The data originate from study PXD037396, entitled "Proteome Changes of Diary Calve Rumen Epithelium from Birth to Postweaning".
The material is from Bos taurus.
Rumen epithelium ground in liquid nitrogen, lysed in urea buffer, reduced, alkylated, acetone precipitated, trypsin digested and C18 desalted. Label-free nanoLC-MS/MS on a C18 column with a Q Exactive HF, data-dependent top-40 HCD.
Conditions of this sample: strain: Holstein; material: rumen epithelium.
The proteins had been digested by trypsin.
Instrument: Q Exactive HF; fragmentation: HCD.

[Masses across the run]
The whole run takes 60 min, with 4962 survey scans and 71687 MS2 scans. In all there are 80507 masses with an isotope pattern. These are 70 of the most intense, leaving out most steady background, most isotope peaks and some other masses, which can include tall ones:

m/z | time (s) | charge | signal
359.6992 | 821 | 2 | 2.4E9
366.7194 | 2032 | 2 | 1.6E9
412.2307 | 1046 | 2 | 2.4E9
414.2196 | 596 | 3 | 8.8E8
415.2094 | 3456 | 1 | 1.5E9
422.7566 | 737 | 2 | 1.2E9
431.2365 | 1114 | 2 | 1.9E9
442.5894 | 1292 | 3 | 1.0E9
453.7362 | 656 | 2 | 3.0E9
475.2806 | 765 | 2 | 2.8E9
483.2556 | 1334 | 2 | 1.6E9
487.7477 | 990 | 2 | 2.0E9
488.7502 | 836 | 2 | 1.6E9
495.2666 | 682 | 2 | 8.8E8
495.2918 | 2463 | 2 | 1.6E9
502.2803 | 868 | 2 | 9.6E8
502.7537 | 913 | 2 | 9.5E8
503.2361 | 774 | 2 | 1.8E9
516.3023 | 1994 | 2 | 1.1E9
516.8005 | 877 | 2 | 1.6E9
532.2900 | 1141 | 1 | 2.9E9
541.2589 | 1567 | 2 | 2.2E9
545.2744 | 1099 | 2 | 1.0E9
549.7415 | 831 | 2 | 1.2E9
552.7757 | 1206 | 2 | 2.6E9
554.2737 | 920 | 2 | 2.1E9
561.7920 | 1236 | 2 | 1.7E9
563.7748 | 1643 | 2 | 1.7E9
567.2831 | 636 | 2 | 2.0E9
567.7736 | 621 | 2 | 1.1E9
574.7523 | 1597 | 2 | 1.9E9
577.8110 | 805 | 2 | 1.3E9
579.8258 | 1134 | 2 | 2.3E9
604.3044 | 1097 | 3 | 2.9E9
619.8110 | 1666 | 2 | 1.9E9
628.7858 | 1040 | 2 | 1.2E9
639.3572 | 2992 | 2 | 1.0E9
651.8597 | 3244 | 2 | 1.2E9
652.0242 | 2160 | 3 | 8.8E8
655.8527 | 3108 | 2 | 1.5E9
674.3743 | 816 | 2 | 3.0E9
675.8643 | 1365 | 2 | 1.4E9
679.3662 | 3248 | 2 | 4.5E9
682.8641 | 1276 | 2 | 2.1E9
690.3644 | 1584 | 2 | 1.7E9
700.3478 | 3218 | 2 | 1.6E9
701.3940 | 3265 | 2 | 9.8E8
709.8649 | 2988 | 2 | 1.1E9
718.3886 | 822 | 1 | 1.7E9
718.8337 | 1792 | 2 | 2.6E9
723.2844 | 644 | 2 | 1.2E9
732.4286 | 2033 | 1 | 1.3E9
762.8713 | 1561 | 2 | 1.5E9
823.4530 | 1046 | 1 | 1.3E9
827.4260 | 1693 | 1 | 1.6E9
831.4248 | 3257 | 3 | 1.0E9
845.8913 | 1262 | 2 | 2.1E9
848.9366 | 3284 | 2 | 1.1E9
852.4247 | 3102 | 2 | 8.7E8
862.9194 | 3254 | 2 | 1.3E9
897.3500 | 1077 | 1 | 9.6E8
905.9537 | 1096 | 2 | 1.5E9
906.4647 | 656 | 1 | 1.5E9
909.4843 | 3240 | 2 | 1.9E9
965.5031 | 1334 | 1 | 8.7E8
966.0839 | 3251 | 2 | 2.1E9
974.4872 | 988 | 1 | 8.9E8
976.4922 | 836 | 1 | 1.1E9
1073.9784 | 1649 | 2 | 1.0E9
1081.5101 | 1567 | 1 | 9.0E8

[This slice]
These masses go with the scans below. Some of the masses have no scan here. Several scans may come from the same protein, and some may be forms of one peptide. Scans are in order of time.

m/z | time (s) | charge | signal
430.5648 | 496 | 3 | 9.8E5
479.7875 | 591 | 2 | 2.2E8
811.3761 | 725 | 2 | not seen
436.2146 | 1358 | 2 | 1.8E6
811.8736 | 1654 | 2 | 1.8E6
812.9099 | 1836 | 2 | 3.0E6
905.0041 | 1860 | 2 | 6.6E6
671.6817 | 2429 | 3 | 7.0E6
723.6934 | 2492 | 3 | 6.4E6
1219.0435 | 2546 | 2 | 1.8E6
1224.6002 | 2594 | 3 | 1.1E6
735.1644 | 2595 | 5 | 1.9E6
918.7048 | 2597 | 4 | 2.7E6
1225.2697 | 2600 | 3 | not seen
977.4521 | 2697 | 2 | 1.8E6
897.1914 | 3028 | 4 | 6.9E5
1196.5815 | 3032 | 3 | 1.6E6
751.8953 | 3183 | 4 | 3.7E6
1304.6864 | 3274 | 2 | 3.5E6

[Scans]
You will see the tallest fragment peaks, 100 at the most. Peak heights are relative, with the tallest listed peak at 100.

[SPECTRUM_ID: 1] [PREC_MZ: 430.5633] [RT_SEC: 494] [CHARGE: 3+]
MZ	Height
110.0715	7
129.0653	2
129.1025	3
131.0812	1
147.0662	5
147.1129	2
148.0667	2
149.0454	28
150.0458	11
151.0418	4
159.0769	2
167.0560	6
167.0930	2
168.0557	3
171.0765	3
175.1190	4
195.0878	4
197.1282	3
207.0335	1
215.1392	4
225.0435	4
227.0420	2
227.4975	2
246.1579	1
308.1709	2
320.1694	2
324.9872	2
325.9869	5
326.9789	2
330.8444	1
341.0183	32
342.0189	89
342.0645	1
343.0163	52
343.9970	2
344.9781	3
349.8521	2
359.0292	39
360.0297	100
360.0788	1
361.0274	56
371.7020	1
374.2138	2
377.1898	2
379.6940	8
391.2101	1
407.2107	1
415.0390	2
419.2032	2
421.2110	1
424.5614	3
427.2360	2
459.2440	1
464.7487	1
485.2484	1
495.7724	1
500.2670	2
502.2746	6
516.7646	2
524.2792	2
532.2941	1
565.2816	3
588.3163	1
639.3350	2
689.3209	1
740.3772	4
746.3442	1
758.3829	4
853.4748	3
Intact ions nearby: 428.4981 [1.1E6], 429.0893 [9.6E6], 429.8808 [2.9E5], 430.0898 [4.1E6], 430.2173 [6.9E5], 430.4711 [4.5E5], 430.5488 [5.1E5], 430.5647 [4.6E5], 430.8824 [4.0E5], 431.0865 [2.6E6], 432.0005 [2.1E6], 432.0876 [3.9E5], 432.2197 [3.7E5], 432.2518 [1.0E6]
Leading candidate: ELGHLTHQQAR
Chance of being right: 90%
Protein: Endoplasmic reticulum transmembrane helix translocase (ATP13A1, F1MYA8)
Assigned peaks:
mz,ion
110.07,immonium H
175.12,y_1
215.14,a_2
246.16,y_2
320.17,y_5^2
330.84,y_8^3
349.85,y_9^3
374.21,y_3
419.20,b_4-H2O
424.56,parent-H2O^3
427.24,y_7^2
485.25,y_4-NH3
495.77,y_8^2
502.27,y_4
524.28,y_9^2
532.29,b_5-H2O
639.34,y_5
740.38,y_6
853.47,y_7

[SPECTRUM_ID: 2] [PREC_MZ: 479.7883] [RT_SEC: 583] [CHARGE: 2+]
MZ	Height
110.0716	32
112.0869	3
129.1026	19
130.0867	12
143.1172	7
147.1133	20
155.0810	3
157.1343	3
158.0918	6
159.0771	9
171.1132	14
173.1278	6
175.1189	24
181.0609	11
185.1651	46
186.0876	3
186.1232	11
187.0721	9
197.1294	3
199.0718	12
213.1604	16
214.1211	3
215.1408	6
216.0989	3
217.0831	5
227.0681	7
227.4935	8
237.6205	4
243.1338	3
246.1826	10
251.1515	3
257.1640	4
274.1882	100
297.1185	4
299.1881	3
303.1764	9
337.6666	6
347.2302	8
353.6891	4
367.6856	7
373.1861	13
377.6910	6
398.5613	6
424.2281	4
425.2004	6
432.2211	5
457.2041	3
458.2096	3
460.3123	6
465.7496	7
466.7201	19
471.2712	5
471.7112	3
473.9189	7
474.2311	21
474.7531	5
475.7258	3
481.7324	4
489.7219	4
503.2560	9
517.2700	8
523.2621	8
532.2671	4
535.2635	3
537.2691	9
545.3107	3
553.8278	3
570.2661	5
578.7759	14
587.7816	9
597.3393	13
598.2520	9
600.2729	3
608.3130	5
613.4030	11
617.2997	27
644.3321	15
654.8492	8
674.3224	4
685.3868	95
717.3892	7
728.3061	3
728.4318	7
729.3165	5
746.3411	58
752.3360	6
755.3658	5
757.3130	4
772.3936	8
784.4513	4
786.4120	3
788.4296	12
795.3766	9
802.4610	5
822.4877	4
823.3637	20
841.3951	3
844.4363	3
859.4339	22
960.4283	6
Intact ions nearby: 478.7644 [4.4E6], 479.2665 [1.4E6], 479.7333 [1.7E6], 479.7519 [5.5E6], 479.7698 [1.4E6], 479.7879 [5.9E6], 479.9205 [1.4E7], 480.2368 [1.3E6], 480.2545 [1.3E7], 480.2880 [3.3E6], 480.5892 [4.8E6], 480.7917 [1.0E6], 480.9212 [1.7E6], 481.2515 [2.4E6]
Leading candidate: unidentified
Some peaks fit a peptide that may have been co-isolated: VLENAEGAR (2+, m/z 479.75): y_1 175.12, b_2 213.16, y_3 303.18, y_4 432.22, y_5 503.26, y_6 617.30, y_7 746.34

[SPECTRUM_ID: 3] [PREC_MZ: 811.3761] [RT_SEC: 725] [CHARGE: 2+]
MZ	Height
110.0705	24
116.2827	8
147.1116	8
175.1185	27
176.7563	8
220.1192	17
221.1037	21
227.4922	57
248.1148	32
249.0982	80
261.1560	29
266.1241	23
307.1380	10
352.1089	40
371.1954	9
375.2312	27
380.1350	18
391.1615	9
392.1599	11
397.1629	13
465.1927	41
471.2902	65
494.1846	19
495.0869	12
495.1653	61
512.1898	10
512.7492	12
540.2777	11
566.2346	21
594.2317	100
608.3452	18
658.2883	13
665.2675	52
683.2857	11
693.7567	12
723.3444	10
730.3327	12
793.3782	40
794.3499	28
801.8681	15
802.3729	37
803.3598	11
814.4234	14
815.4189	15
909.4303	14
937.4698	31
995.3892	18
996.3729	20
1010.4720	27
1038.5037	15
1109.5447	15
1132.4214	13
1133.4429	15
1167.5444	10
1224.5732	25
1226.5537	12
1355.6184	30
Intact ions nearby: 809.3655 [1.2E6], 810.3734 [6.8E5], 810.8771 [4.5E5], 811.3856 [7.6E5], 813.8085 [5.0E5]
Leading candidate: QHMDVTGEDHPLNK as its M+1 isotope
Chance of being right: 99%
Protein: Aminopeptidase B (RNPEP, G3X743)
Assigned peaks:
mz,ion
110.07,immonium H
147.11,y_1
248.11,b_2-H2O
249.10,b_2-NH3
261.16,y_2
266.12,b_2
380.14,b_3-NH3
397.16,b_3
471.29,y_4
494.18,b_4-H2O
495.17,b_4-NH3
512.19,b_4
594.23,b_5-NH3
608.35,y_5
801.87,parent-H2O^2
802.37,parent-H2O^2 13C
909.43,y_8
995.39,b_9-H2O
996.37,b_9-NH3
1010.47,y_9
1109.54,y_10
1132.42,b_10-H2O
1133.44,b_10-NH3
1224.57,y_11
1355.62,y_12

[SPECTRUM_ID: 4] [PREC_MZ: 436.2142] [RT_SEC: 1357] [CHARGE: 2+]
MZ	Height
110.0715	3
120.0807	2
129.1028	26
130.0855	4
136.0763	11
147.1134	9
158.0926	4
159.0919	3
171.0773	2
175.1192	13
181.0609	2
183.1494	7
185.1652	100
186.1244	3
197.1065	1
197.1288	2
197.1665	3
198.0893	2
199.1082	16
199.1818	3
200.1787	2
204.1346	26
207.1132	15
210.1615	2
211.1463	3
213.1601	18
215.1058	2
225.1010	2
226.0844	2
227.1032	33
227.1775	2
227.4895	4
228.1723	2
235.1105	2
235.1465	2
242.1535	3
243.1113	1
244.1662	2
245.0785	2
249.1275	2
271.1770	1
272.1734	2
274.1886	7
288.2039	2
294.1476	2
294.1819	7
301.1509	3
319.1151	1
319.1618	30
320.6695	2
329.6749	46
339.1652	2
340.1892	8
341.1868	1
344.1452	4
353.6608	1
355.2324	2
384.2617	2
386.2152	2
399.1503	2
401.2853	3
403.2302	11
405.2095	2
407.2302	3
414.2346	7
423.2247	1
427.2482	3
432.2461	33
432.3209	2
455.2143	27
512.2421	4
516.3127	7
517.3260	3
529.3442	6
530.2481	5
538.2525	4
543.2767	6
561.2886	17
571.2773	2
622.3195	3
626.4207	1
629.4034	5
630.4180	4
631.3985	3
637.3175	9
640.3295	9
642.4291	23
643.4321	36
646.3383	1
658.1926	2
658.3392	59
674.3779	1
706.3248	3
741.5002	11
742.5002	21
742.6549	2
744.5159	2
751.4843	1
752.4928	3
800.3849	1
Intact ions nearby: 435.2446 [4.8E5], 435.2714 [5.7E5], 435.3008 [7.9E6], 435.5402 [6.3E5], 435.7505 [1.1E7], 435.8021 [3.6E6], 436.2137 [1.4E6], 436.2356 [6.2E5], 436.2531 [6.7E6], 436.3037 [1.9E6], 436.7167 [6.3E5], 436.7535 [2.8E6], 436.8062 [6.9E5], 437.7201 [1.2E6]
Leading candidate: AYVDEFK
Chance of being right: 90%
Protein: Aminopeptidase B (RNPEP, G3X743)
Assigned peaks:
mz,ion
120.08,immonium F
129.10,y_1-H2O
130.09,y_1-NH3
136.08,immonium Y
147.11,y_1
207.11,a_2
235.11,b_2
294.18,y_2
319.16,y_5^2
423.22,y_3
538.25,y_4
637.32,y_5
800.38,y_6

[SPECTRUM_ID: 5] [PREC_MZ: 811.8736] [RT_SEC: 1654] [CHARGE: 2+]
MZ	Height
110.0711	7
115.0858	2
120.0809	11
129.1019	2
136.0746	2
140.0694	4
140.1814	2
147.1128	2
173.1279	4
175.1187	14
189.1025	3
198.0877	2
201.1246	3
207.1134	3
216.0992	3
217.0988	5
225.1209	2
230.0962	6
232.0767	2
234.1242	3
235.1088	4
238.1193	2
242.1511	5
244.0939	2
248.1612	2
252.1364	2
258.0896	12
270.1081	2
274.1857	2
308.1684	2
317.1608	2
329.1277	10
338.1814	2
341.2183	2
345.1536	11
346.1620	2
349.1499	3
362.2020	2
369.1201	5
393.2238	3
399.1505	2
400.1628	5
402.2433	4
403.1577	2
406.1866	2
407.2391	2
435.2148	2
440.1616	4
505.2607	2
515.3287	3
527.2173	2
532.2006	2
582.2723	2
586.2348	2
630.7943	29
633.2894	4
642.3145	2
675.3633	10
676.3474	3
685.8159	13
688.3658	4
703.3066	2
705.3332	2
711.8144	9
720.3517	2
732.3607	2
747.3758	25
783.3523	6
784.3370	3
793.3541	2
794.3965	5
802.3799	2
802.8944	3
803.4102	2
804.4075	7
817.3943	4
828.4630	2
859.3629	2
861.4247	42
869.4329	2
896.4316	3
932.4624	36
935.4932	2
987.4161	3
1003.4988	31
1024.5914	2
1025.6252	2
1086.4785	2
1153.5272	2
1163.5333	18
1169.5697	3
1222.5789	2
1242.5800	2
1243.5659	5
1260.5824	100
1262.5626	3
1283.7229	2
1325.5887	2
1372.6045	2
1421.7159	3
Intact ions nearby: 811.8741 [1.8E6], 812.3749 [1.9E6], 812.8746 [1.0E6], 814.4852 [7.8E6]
Leading candidate: FSQPC(cam)AAGEC(cam)LQVR
Chance of being right: 99%
Protein: Aminopeptidase B (RNPEP, G3X743)
Assigned peaks:
mz,ion
120.08,immonium F
175.12,y_1
198.09,int. SQ-H2O
207.11,a_2
216.10,int. SQ
217.10,b_2-H2O
230.10,int. PC(cam)-CO
232.08,int. C(cam)A
235.11,b_2
242.15,int. LQ
258.09,int. PC(cam)
274.19,y_2
329.13,int. PC(cam)A
341.22,int. LQV
345.15,b_3-H2O
400.16,int. PC(cam)AA
402.24,y_3
515.33,y_4
582.27,y_10^2
630.79,y_11^2
675.36,y_5
685.82,y_12-H2O^2
804.41,y_6
861.42,y_7
932.46,y_8
1003.50,y_9
1163.53,y_10
1242.58,y_11-H2O
1243.57,y_11-NH3
1260.58,y_11

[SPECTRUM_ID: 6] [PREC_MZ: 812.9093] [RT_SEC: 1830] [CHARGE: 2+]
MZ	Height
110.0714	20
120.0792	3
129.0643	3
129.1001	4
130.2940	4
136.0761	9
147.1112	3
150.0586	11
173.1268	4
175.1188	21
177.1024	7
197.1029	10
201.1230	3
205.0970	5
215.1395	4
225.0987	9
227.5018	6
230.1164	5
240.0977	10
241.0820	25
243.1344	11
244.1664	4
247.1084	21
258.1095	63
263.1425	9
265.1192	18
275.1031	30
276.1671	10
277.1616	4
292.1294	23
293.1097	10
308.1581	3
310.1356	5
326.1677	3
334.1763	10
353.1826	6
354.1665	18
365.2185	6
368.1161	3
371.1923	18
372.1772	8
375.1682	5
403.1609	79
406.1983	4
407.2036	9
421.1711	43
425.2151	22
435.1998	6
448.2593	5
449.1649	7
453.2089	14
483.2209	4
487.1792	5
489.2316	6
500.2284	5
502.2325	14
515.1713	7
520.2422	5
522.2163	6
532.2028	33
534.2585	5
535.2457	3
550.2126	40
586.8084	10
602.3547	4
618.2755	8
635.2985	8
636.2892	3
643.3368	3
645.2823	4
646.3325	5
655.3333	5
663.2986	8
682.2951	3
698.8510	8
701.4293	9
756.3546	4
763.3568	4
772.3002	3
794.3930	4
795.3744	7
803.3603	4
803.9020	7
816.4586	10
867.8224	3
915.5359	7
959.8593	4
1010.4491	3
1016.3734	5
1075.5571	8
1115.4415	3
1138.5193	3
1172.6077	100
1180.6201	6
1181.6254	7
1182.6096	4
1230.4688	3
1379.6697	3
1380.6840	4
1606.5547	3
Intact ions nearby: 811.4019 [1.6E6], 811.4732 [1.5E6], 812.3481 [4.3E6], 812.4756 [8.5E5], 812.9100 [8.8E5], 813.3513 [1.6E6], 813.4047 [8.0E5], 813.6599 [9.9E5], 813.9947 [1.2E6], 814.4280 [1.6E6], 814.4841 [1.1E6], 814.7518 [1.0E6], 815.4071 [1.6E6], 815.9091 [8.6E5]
Leading candidate: LDSHPC(cam)VDVTAAALR
Chance of being right: 99%
Protein: Aminopeptidase B (RNPEP, G3X743)
Assigned peaks:
mz,ion
110.07,immonium H
175.12,y_1
201.12,a_2
425.22,a_4
435.20,b_4-H2O
453.21,b_4
586.81,y_11^2
602.35,y_6
646.33,y_12-H2O^2
655.33,y_12^2
698.85,y_13^2
701.43,y_7
803.90,parent-H2O^2
816.46,y_8
915.54,y_9
1075.56,y_10
1172.61,y_11
1379.67,y_13-NH3
1380.68,y_13-NH3 13C

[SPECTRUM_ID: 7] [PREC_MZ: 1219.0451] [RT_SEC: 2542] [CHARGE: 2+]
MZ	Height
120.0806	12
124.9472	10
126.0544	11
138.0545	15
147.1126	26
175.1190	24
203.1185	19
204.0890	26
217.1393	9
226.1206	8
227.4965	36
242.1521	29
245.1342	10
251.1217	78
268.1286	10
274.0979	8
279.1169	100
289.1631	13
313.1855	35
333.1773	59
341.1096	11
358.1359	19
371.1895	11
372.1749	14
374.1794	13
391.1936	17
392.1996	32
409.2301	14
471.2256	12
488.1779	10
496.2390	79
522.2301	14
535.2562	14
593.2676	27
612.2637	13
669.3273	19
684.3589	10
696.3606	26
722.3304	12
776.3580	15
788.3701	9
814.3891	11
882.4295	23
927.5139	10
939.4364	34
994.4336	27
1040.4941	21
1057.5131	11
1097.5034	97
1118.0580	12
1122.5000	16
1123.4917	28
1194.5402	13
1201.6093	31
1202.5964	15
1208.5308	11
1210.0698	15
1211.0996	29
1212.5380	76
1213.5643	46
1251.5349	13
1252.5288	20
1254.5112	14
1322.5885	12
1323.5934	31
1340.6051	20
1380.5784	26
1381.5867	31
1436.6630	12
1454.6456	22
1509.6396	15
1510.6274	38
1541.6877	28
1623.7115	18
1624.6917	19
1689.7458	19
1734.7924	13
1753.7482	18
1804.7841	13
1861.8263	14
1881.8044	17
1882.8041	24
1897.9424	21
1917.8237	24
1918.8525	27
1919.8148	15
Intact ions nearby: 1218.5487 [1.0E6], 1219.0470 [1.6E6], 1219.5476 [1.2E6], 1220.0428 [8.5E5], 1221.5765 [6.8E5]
Leading candidate: FMIQGGDFSNQN(deam)GTGGESIYGEK
Chance of being right: 99%
Protein: Peptidyl-prolyl cis-trans isomerase D (PPID, P26882)
Assigned peaks:
mz,ion
120.08,immonium F
147.11,y_1
217.14,int. MI-CO
242.15,int. IQ
245.13,int. MI
251.12,a_2
279.12,b_2
333.18,y_3
358.14,int. NQN(deam)
392.20,b_3
496.24,y_4
696.36,y_6
882.43,y_8
939.44,y_9
1040.49,y_10
1097.50,y_11
1194.54,y_12-H2O
1212.54,y_12
1322.59,y_13-H2O
1323.59,y_13-NH3
1340.61,y_13
1380.58,b_13-NH3
1381.59,b_13-NH3 13C
1454.65,y_14
1541.69,y_15
1917.82,y_19

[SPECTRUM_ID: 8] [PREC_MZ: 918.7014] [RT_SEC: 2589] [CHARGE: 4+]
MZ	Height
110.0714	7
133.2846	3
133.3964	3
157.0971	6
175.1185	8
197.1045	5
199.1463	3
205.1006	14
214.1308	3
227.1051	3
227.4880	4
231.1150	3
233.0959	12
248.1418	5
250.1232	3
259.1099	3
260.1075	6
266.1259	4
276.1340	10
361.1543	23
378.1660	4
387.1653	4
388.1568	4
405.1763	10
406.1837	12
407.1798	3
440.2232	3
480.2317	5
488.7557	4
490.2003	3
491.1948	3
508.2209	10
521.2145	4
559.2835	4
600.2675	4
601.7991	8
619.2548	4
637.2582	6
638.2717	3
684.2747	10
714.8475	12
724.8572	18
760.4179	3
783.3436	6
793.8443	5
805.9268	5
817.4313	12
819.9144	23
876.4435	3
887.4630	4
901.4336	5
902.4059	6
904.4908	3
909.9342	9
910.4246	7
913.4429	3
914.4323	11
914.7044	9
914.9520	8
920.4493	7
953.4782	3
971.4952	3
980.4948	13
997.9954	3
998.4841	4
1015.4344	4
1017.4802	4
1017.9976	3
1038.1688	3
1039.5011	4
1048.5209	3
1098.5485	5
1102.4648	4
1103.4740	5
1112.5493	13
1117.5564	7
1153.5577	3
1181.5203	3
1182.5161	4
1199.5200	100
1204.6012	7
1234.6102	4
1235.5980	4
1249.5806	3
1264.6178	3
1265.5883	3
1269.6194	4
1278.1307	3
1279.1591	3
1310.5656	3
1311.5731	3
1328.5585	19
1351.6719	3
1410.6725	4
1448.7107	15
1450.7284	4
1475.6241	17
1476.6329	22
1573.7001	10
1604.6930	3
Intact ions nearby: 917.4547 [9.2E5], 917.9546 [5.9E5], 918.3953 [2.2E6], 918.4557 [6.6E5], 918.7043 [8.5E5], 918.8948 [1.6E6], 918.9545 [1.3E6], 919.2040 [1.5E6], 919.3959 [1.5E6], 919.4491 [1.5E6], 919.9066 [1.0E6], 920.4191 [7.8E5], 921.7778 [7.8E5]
Leading candidate: GRPEPGRPEPEPEPLPVC(cam)TQPFSHYGQALC(cam)LR
Chance of being right: 99%
Protein: Aminopeptidase B (RNPEP, G3X743)
Assigned peaks:
mz,ion
110.07,immonium H
175.12,y_1
197.10,b_2-NH3
214.13,b_2
361.15,int. VC(cam)T
440.22,b_4
480.23,b_9-NH3^2
488.76,b_9^2
559.28,y_9^2
601.80,b_11^2
714.85,b_13^2
724.86,y_12^2
760.42,y_6
817.43,y_7
819.91,b_15^2
910.42,y_15-H2O^2
914.43,parent-NH3^4
980.49,y_8
998.00,b_18^2
1017.48,y_17^2
1039.50,b_19-H2O^2
1048.52,b_19^2
1112.55,b_20^2
1117.56,y_9
1153.56,y_30^3
1204.60,y_10
1234.61,b_22^2
1235.60,y_21^2
1269.62,b_23-NH3^2
1278.13,b_23^2
1351.67,y_11
1410.67,b_13-H2O
1448.71,y_12

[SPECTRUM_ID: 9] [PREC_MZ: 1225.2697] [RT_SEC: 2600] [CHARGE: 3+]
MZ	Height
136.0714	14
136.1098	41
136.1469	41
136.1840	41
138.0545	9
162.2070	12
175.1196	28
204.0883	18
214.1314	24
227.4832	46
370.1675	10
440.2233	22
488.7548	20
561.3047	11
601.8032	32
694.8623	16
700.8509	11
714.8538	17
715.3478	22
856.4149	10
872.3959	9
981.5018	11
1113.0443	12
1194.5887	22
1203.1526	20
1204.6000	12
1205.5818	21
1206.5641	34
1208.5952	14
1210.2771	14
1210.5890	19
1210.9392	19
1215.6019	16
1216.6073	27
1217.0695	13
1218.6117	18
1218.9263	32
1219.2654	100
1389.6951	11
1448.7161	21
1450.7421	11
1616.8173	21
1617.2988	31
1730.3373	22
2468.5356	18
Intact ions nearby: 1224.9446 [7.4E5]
Leading candidate: GRPEPGRPEPEPEPLPVC(cam)TQ(deam)PFSHYGQALC(cam)LR as its M+1 isotope
Chance of being right: 75%
Could also be: GRPEPGRPEPEPEPLPVC(cam)TQPFSHYGQALC(cam)LR as its M+2 isotope, probability 10%
The 1 Da shift has two readings: isotope or deamidation.
Protein: Aminopeptidase B (RNPEP, G3X743)
Assigned peaks for the first candidate:
mz,ion
175.12,y_1
214.13,b_2
440.22,b_4
488.75,b_9^2
601.80,b_11^2
714.85,b_13^2
1113.04,b_20^2
1204.60,y_10
1218.93,parent-H2O^3
1219.27,parent-NH3^3
1448.72,y_12
1617.30,y_28^2
1730.34,y_30^2

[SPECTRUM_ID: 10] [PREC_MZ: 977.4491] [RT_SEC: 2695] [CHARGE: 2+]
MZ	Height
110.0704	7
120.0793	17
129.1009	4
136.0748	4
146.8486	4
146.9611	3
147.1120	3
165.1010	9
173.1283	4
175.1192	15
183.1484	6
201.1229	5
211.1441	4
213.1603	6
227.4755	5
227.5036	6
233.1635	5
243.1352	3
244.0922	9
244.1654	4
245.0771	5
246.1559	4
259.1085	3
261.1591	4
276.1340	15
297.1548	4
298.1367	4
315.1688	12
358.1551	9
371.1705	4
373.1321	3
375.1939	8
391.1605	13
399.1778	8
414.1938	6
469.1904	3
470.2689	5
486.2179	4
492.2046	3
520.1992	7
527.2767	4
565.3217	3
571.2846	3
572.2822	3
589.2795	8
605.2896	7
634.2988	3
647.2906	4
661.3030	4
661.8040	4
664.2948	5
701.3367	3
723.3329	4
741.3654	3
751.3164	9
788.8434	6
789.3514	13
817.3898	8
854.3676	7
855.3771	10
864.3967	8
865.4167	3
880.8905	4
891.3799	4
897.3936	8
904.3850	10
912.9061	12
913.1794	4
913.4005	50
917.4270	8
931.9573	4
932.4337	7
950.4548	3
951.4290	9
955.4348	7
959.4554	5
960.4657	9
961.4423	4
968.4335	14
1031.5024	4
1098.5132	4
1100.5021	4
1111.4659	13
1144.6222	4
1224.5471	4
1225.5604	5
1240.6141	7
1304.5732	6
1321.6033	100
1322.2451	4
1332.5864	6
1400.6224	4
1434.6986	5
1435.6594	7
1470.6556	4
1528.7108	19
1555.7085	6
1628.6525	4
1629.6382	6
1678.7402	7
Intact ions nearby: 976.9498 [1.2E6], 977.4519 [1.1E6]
Leading candidate: FQDELPLC(cam)SLSSSDEAR
Chance of being right: 99%
Protein: UEV and lactate/malate dehyrogenase domains (UEVLD, A0A3Q1MK61)
Assigned peaks:
mz,ion
120.08,immonium F
175.12,y_1
246.16,y_2
259.11,b_2-NH3
276.13,b_2
371.17,int. PLC(cam)
373.13,int. QDE
375.19,y_3
391.16,b_3
486.22,int. QDEL
492.20,a_4
520.20,b_4
571.28,int. PLC(cam)SL
661.30,y_12^2
661.80,y_12^2 13C
664.29,y_6
751.32,y_7
864.40,y_8
951.43,y_9
968.43,parent-H2O^2
1111.47,y_10
1224.55,y_11
1225.56,y_11 13C
1304.57,y_12-NH3
1321.60,y_12
1434.70,y_13
1678.74,y_15

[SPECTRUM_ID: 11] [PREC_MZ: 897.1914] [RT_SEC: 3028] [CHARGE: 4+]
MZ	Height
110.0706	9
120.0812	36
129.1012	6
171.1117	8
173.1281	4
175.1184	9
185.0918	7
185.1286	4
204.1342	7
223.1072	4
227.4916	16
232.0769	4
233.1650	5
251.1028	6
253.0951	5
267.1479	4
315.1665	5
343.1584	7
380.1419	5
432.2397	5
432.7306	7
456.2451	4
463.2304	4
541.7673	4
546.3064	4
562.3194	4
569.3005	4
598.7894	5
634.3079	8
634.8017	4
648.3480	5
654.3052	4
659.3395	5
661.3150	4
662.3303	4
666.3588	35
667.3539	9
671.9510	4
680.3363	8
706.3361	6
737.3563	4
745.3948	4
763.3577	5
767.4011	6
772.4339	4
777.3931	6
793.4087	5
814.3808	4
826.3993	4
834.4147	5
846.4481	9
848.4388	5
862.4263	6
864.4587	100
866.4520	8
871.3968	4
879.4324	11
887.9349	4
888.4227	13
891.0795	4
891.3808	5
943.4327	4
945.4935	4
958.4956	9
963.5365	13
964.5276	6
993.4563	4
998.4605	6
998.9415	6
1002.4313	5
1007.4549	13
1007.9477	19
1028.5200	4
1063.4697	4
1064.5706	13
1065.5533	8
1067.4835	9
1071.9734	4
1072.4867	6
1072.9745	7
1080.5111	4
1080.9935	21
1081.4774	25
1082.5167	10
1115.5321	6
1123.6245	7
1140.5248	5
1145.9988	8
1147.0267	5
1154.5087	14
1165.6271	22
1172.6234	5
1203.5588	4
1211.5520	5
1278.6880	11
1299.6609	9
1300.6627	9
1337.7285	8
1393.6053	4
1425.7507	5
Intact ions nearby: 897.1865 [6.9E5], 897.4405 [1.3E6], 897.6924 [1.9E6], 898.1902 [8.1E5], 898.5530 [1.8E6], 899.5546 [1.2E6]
Leading candidate: HDKEGLLSMANAGSNTN(deam)GSQFFITTVPTPHLDGK
Chance of being right: 90%
Protein: Peptidyl-prolyl cis-trans isomerase D (PPID, P26882)
Assigned peaks:
mz,ion
110.07,immonium H
120.08,immonium F
129.10,y_1-H2O
171.11,int. GL
204.13,y_2
253.10,b_2
315.17,int. KEG
432.24,y_4
432.73,y_8^2
463.23,int. PHLD
541.77,b_10^2
546.31,int. PTPHL
569.30,y_5
598.79,b_11^2
634.31,b_12^2
648.35,y_6-H2O
654.31,b_13-NH3^2
662.33,b_6-H2O
666.36,y_6
680.34,b_6
706.34,b_14^2
763.36,b_15^2
767.40,y_7
793.41,b_7
846.45,y_8-H2O
862.43,b_8-H2O
864.46,y_8
871.40,b_17^2
891.38,b_18-NH3^2
943.43,b_19^2
963.54,y_9
998.46,b_20-H2O^2
998.94,b_20-NH3^2
1007.45,b_20^2
1007.95,b_20^2 13C
1064.57,y_10
1071.97,b_21-H2O^2
1072.49,b_21-NH3^2
1080.99,b_21^2
1082.52,b_10
1146.00,b_22-NH3^2
1154.51,b_22^2
1165.63,y_11
1278.69,y_12
1425.75,y_13

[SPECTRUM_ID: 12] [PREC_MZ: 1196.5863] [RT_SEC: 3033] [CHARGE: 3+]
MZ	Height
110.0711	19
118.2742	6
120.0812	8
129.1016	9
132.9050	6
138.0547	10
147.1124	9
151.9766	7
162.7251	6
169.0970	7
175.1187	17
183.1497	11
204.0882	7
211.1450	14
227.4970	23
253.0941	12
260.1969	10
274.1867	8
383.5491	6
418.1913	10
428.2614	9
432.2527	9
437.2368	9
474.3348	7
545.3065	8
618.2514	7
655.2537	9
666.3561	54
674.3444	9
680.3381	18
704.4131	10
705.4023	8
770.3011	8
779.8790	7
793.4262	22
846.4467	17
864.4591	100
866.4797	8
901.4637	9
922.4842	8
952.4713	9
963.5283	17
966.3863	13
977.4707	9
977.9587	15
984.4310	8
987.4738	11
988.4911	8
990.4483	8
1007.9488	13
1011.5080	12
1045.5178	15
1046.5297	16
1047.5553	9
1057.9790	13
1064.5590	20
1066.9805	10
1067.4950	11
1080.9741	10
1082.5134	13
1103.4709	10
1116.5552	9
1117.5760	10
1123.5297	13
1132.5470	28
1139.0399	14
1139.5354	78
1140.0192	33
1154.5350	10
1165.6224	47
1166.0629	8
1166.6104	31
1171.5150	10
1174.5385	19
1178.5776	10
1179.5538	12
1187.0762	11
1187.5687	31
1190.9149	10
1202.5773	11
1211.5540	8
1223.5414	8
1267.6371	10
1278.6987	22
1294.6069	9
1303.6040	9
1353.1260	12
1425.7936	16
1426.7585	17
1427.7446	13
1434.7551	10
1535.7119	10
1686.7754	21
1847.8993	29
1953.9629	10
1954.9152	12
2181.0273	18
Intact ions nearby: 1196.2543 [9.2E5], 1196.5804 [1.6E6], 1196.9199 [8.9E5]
Leading candidate: HDKEGLLSMANAGSNTN(deam)GSQFFITTVPTPHLDGK as its M+2 isotope
Chance of being right: 60%
Could also be: HDKEGLLSMANAGSN(deam)TNGSQFFITTVPTPHLDGK as its M+2 isotope, probability 15%; HDKEGLLSMAN(deam)AGSNTNGSQFFITTVPTPHLDGK as its M+2 isotope, probability 10%; something unlisted, probability 15%
Protein: Peptidyl-prolyl cis-trans isomerase D (PPID, P26882)
Assigned peaks for the first candidate:
mz,ion
110.07,immonium H
120.08,immonium F
129.10,y_1-H2O
147.11,y_1
253.09,b_2
432.25,y_4
666.36,y_6
680.34,b_6
793.43,b_7
846.45,y_8-H2O
864.46,y_8
963.53,y_9
1011.51,b_9
1047.56,y_10-NH3
1064.56,y_10
1080.97,b_21^2
1082.51,b_10
1154.54,b_22^2
1165.62,y_11
1178.58,b_11-H2O
1179.55,b_11-NH3
1187.08,y_23-NH3^2
1187.57,y_23-NH3^2 13C
1278.70,y_12
1303.60,b_25-NH3^2
1353.13,b_26-NH3^2
1425.79,y_13

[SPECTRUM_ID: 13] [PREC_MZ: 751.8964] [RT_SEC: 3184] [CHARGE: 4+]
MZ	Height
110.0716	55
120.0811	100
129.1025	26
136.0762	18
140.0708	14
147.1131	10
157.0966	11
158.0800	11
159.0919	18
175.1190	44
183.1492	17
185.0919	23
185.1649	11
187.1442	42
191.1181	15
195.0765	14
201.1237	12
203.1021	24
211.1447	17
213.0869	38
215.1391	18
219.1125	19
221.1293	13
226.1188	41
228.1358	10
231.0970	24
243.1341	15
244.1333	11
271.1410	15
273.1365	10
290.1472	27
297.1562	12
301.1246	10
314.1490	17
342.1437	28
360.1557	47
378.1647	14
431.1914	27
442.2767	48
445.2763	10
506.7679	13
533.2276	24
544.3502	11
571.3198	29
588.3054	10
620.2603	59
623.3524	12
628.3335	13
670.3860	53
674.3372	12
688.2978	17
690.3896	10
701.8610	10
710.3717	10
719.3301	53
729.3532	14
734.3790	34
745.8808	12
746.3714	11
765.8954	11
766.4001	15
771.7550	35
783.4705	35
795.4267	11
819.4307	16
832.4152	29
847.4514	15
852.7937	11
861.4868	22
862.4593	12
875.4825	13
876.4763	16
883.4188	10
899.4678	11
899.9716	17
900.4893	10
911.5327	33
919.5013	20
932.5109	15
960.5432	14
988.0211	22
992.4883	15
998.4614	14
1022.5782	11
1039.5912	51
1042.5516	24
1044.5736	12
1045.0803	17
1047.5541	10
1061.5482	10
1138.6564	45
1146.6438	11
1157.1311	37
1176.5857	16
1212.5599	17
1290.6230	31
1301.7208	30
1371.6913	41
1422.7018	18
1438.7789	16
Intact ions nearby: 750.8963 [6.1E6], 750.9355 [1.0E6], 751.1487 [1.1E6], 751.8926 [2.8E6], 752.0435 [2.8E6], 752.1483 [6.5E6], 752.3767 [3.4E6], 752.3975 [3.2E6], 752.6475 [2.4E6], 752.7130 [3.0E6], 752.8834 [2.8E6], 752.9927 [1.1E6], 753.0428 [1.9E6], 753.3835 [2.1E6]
Leading candidate: ETFAATAPQLHSNVVHYVQQIVEPLGR
Chance of being right: 99%
Protein: Aminopeptidase B (RNPEP, G3X743)
Assigned peaks:
mz,ion
110.07,immonium H
120.08,immonium F
136.08,immonium Y
175.12,y_1
183.15,int. PL-CO
191.12,int. FA-CO
203.10,a_2
211.14,int. PL
213.09,b_2-H2O
219.11,int. FA
226.12,int. PQ
228.14,int. VQ
231.10,b_2
290.15,int. FAA
297.16,int. APQ
360.16,b_3-H2O
378.16,b_3
431.19,b_4-H2O
442.28,y_4
571.32,y_5
670.39,y_6
771.76,y_20^3
783.47,y_7
795.43,y_21^3
852.79,y_23^3
876.48,y_24^3
911.53,y_8
919.50,y_16^2
988.02,y_17^2
1039.59,y_9
1044.57,y_18^2
1045.08,y_18^2 13C
1138.66,y_10
1157.13,y_20^2
1301.72,y_11
1438.78,y_12
Probable co-eluting peptide: TLNDELEIIEGMK (2+, m/z 752.88): y_1 147.11, b_2 215.14, y_6 690.39, y_7 819.43, y_8 932.51, y_9 1061.55, y_10 1176.59, y_11 1290.62

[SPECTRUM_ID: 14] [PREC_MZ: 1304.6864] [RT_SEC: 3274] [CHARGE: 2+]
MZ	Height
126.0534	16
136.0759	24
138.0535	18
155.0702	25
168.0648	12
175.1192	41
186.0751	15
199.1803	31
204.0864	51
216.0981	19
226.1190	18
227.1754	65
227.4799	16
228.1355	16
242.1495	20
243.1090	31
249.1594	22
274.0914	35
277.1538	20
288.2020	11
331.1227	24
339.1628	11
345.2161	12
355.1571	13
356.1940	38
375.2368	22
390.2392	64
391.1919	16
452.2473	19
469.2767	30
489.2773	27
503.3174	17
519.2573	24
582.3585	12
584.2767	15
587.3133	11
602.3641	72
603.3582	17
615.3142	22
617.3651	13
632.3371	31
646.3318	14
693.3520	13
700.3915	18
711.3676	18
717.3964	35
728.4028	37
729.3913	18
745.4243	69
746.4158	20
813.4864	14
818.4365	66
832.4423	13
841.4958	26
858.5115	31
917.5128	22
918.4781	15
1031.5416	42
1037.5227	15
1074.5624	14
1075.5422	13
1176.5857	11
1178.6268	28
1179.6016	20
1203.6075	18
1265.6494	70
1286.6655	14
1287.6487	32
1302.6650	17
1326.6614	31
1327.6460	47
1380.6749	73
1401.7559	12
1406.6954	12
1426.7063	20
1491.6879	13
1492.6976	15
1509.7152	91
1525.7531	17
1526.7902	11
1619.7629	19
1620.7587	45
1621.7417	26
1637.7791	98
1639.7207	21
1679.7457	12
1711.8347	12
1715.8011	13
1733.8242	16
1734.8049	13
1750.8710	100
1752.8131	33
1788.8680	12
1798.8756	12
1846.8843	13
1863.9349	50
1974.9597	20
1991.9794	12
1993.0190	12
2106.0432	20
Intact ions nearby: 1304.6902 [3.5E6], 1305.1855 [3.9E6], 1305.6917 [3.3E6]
Leading candidate: IIYLNQLLQEDSFNVTDLNSLR
Chance of being right: 99%
Protein: Proteasome activator complex subunit 2 (PSME2, Q5E9G3)
Assigned peaks:
mz,ion
136.08,immonium Y
175.12,y_1
199.18,a_2
227.18,b_2
228.14,int. LN
242.15,int. QL
243.11,int. NQ
249.16,int. IY-CO
277.15,int. IY
288.20,y_2
356.19,int. LNQ
375.24,y_3
390.24,b_3
469.28,int. LNQL
489.28,y_4
503.32,b_4
519.26,int. YLNQ
602.36,y_5
617.37,b_5
717.40,y_6
728.40,b_6-NH3
745.42,b_6
818.44,y_7
841.50,b_7-NH3
858.51,b_7
917.51,y_8
1031.54,y_9
1178.63,y_10
1265.65,y_11
1380.67,y_12
1491.69,y_13-H2O
1492.70,y_13-NH3
1509.72,y_13
1619.76,y_14-H2O
1620.76,y_14-NH3
1637.78,y_14
1733.82,y_15-NH3
1750.87,y_15
1863.93,y_16
1974.96,y_17-NH3
1991.98,y_17
2106.04,y_18

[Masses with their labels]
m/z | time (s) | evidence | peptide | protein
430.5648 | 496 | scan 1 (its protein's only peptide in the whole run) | ELGHLTHQQAR | ATP13A1 (rests on one peptide)
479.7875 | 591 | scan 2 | unlabelled | -
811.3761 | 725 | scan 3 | QHMDVTGEDHPLNK as its M+1 isotope | RNPEP
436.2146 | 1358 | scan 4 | AYVDEFK | RNPEP
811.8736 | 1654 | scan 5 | FSQPC(cam)AAGEC(cam)LQVR | RNPEP
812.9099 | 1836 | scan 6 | LDSHPC(cam)VDVTAAALR | RNPEP
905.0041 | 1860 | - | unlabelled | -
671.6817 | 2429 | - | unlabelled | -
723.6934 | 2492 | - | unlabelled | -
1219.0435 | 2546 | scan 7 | FMIQGGDFSNQN(deam)GTGGESIYGEK | PPID
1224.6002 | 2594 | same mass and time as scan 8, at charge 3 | GRPEPGRPEPEPEPLPVC(cam)TQPFSHYGQALC(cam)LR | RNPEP
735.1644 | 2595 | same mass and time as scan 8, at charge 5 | GRPEPGRPEPEPEPLPVC(cam)TQPFSHYGQALC(cam)LR | RNPEP
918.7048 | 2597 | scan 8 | GRPEPGRPEPEPEPLPVC(cam)TQPFSHYGQALC(cam)LR | RNPEP
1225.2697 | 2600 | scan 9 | GRPEPGRPEPEPEPLPVC(cam)TQ(deam)PFSHYGQALC(cam)LR as its M+1 isotope (uncertain) | RNPEP
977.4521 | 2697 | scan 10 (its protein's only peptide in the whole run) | FQDELPLC(cam)SLSSSDEAR | UEVLD (rests on one peptide)
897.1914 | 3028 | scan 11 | HDKEGLLSMANAGSNTN(deam)GSQFFITTVPTPHLDGK | PPID
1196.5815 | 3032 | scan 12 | HDKEGLLSMANAGSNTN(deam)GSQFFITTVPTPHLDGK as its M+2 isotope (uncertain) | PPID
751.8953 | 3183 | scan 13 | ETFAATAPQLHSNVVHYVQQIVEPLGR | RNPEP
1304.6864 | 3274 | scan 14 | IIYLNQLLQEDSFNVTDLNSLR | PSME2

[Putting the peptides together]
- Scans 3, 4, 5, 6, 8, 9 and 13: 6 peptides of Aminopeptidase B (RNPEP, G3X743). These scans cover residues 76-90, 92-137, 379-392, 438-444 and 623-649 of its 649 residues.
- Scans 7, 11 and 12: 2 peptides of Peptidyl-prolyl cis-trans isomerase D (PPID, P26882). These scans cover residues 80-102 and 112-145 of its 370 residues.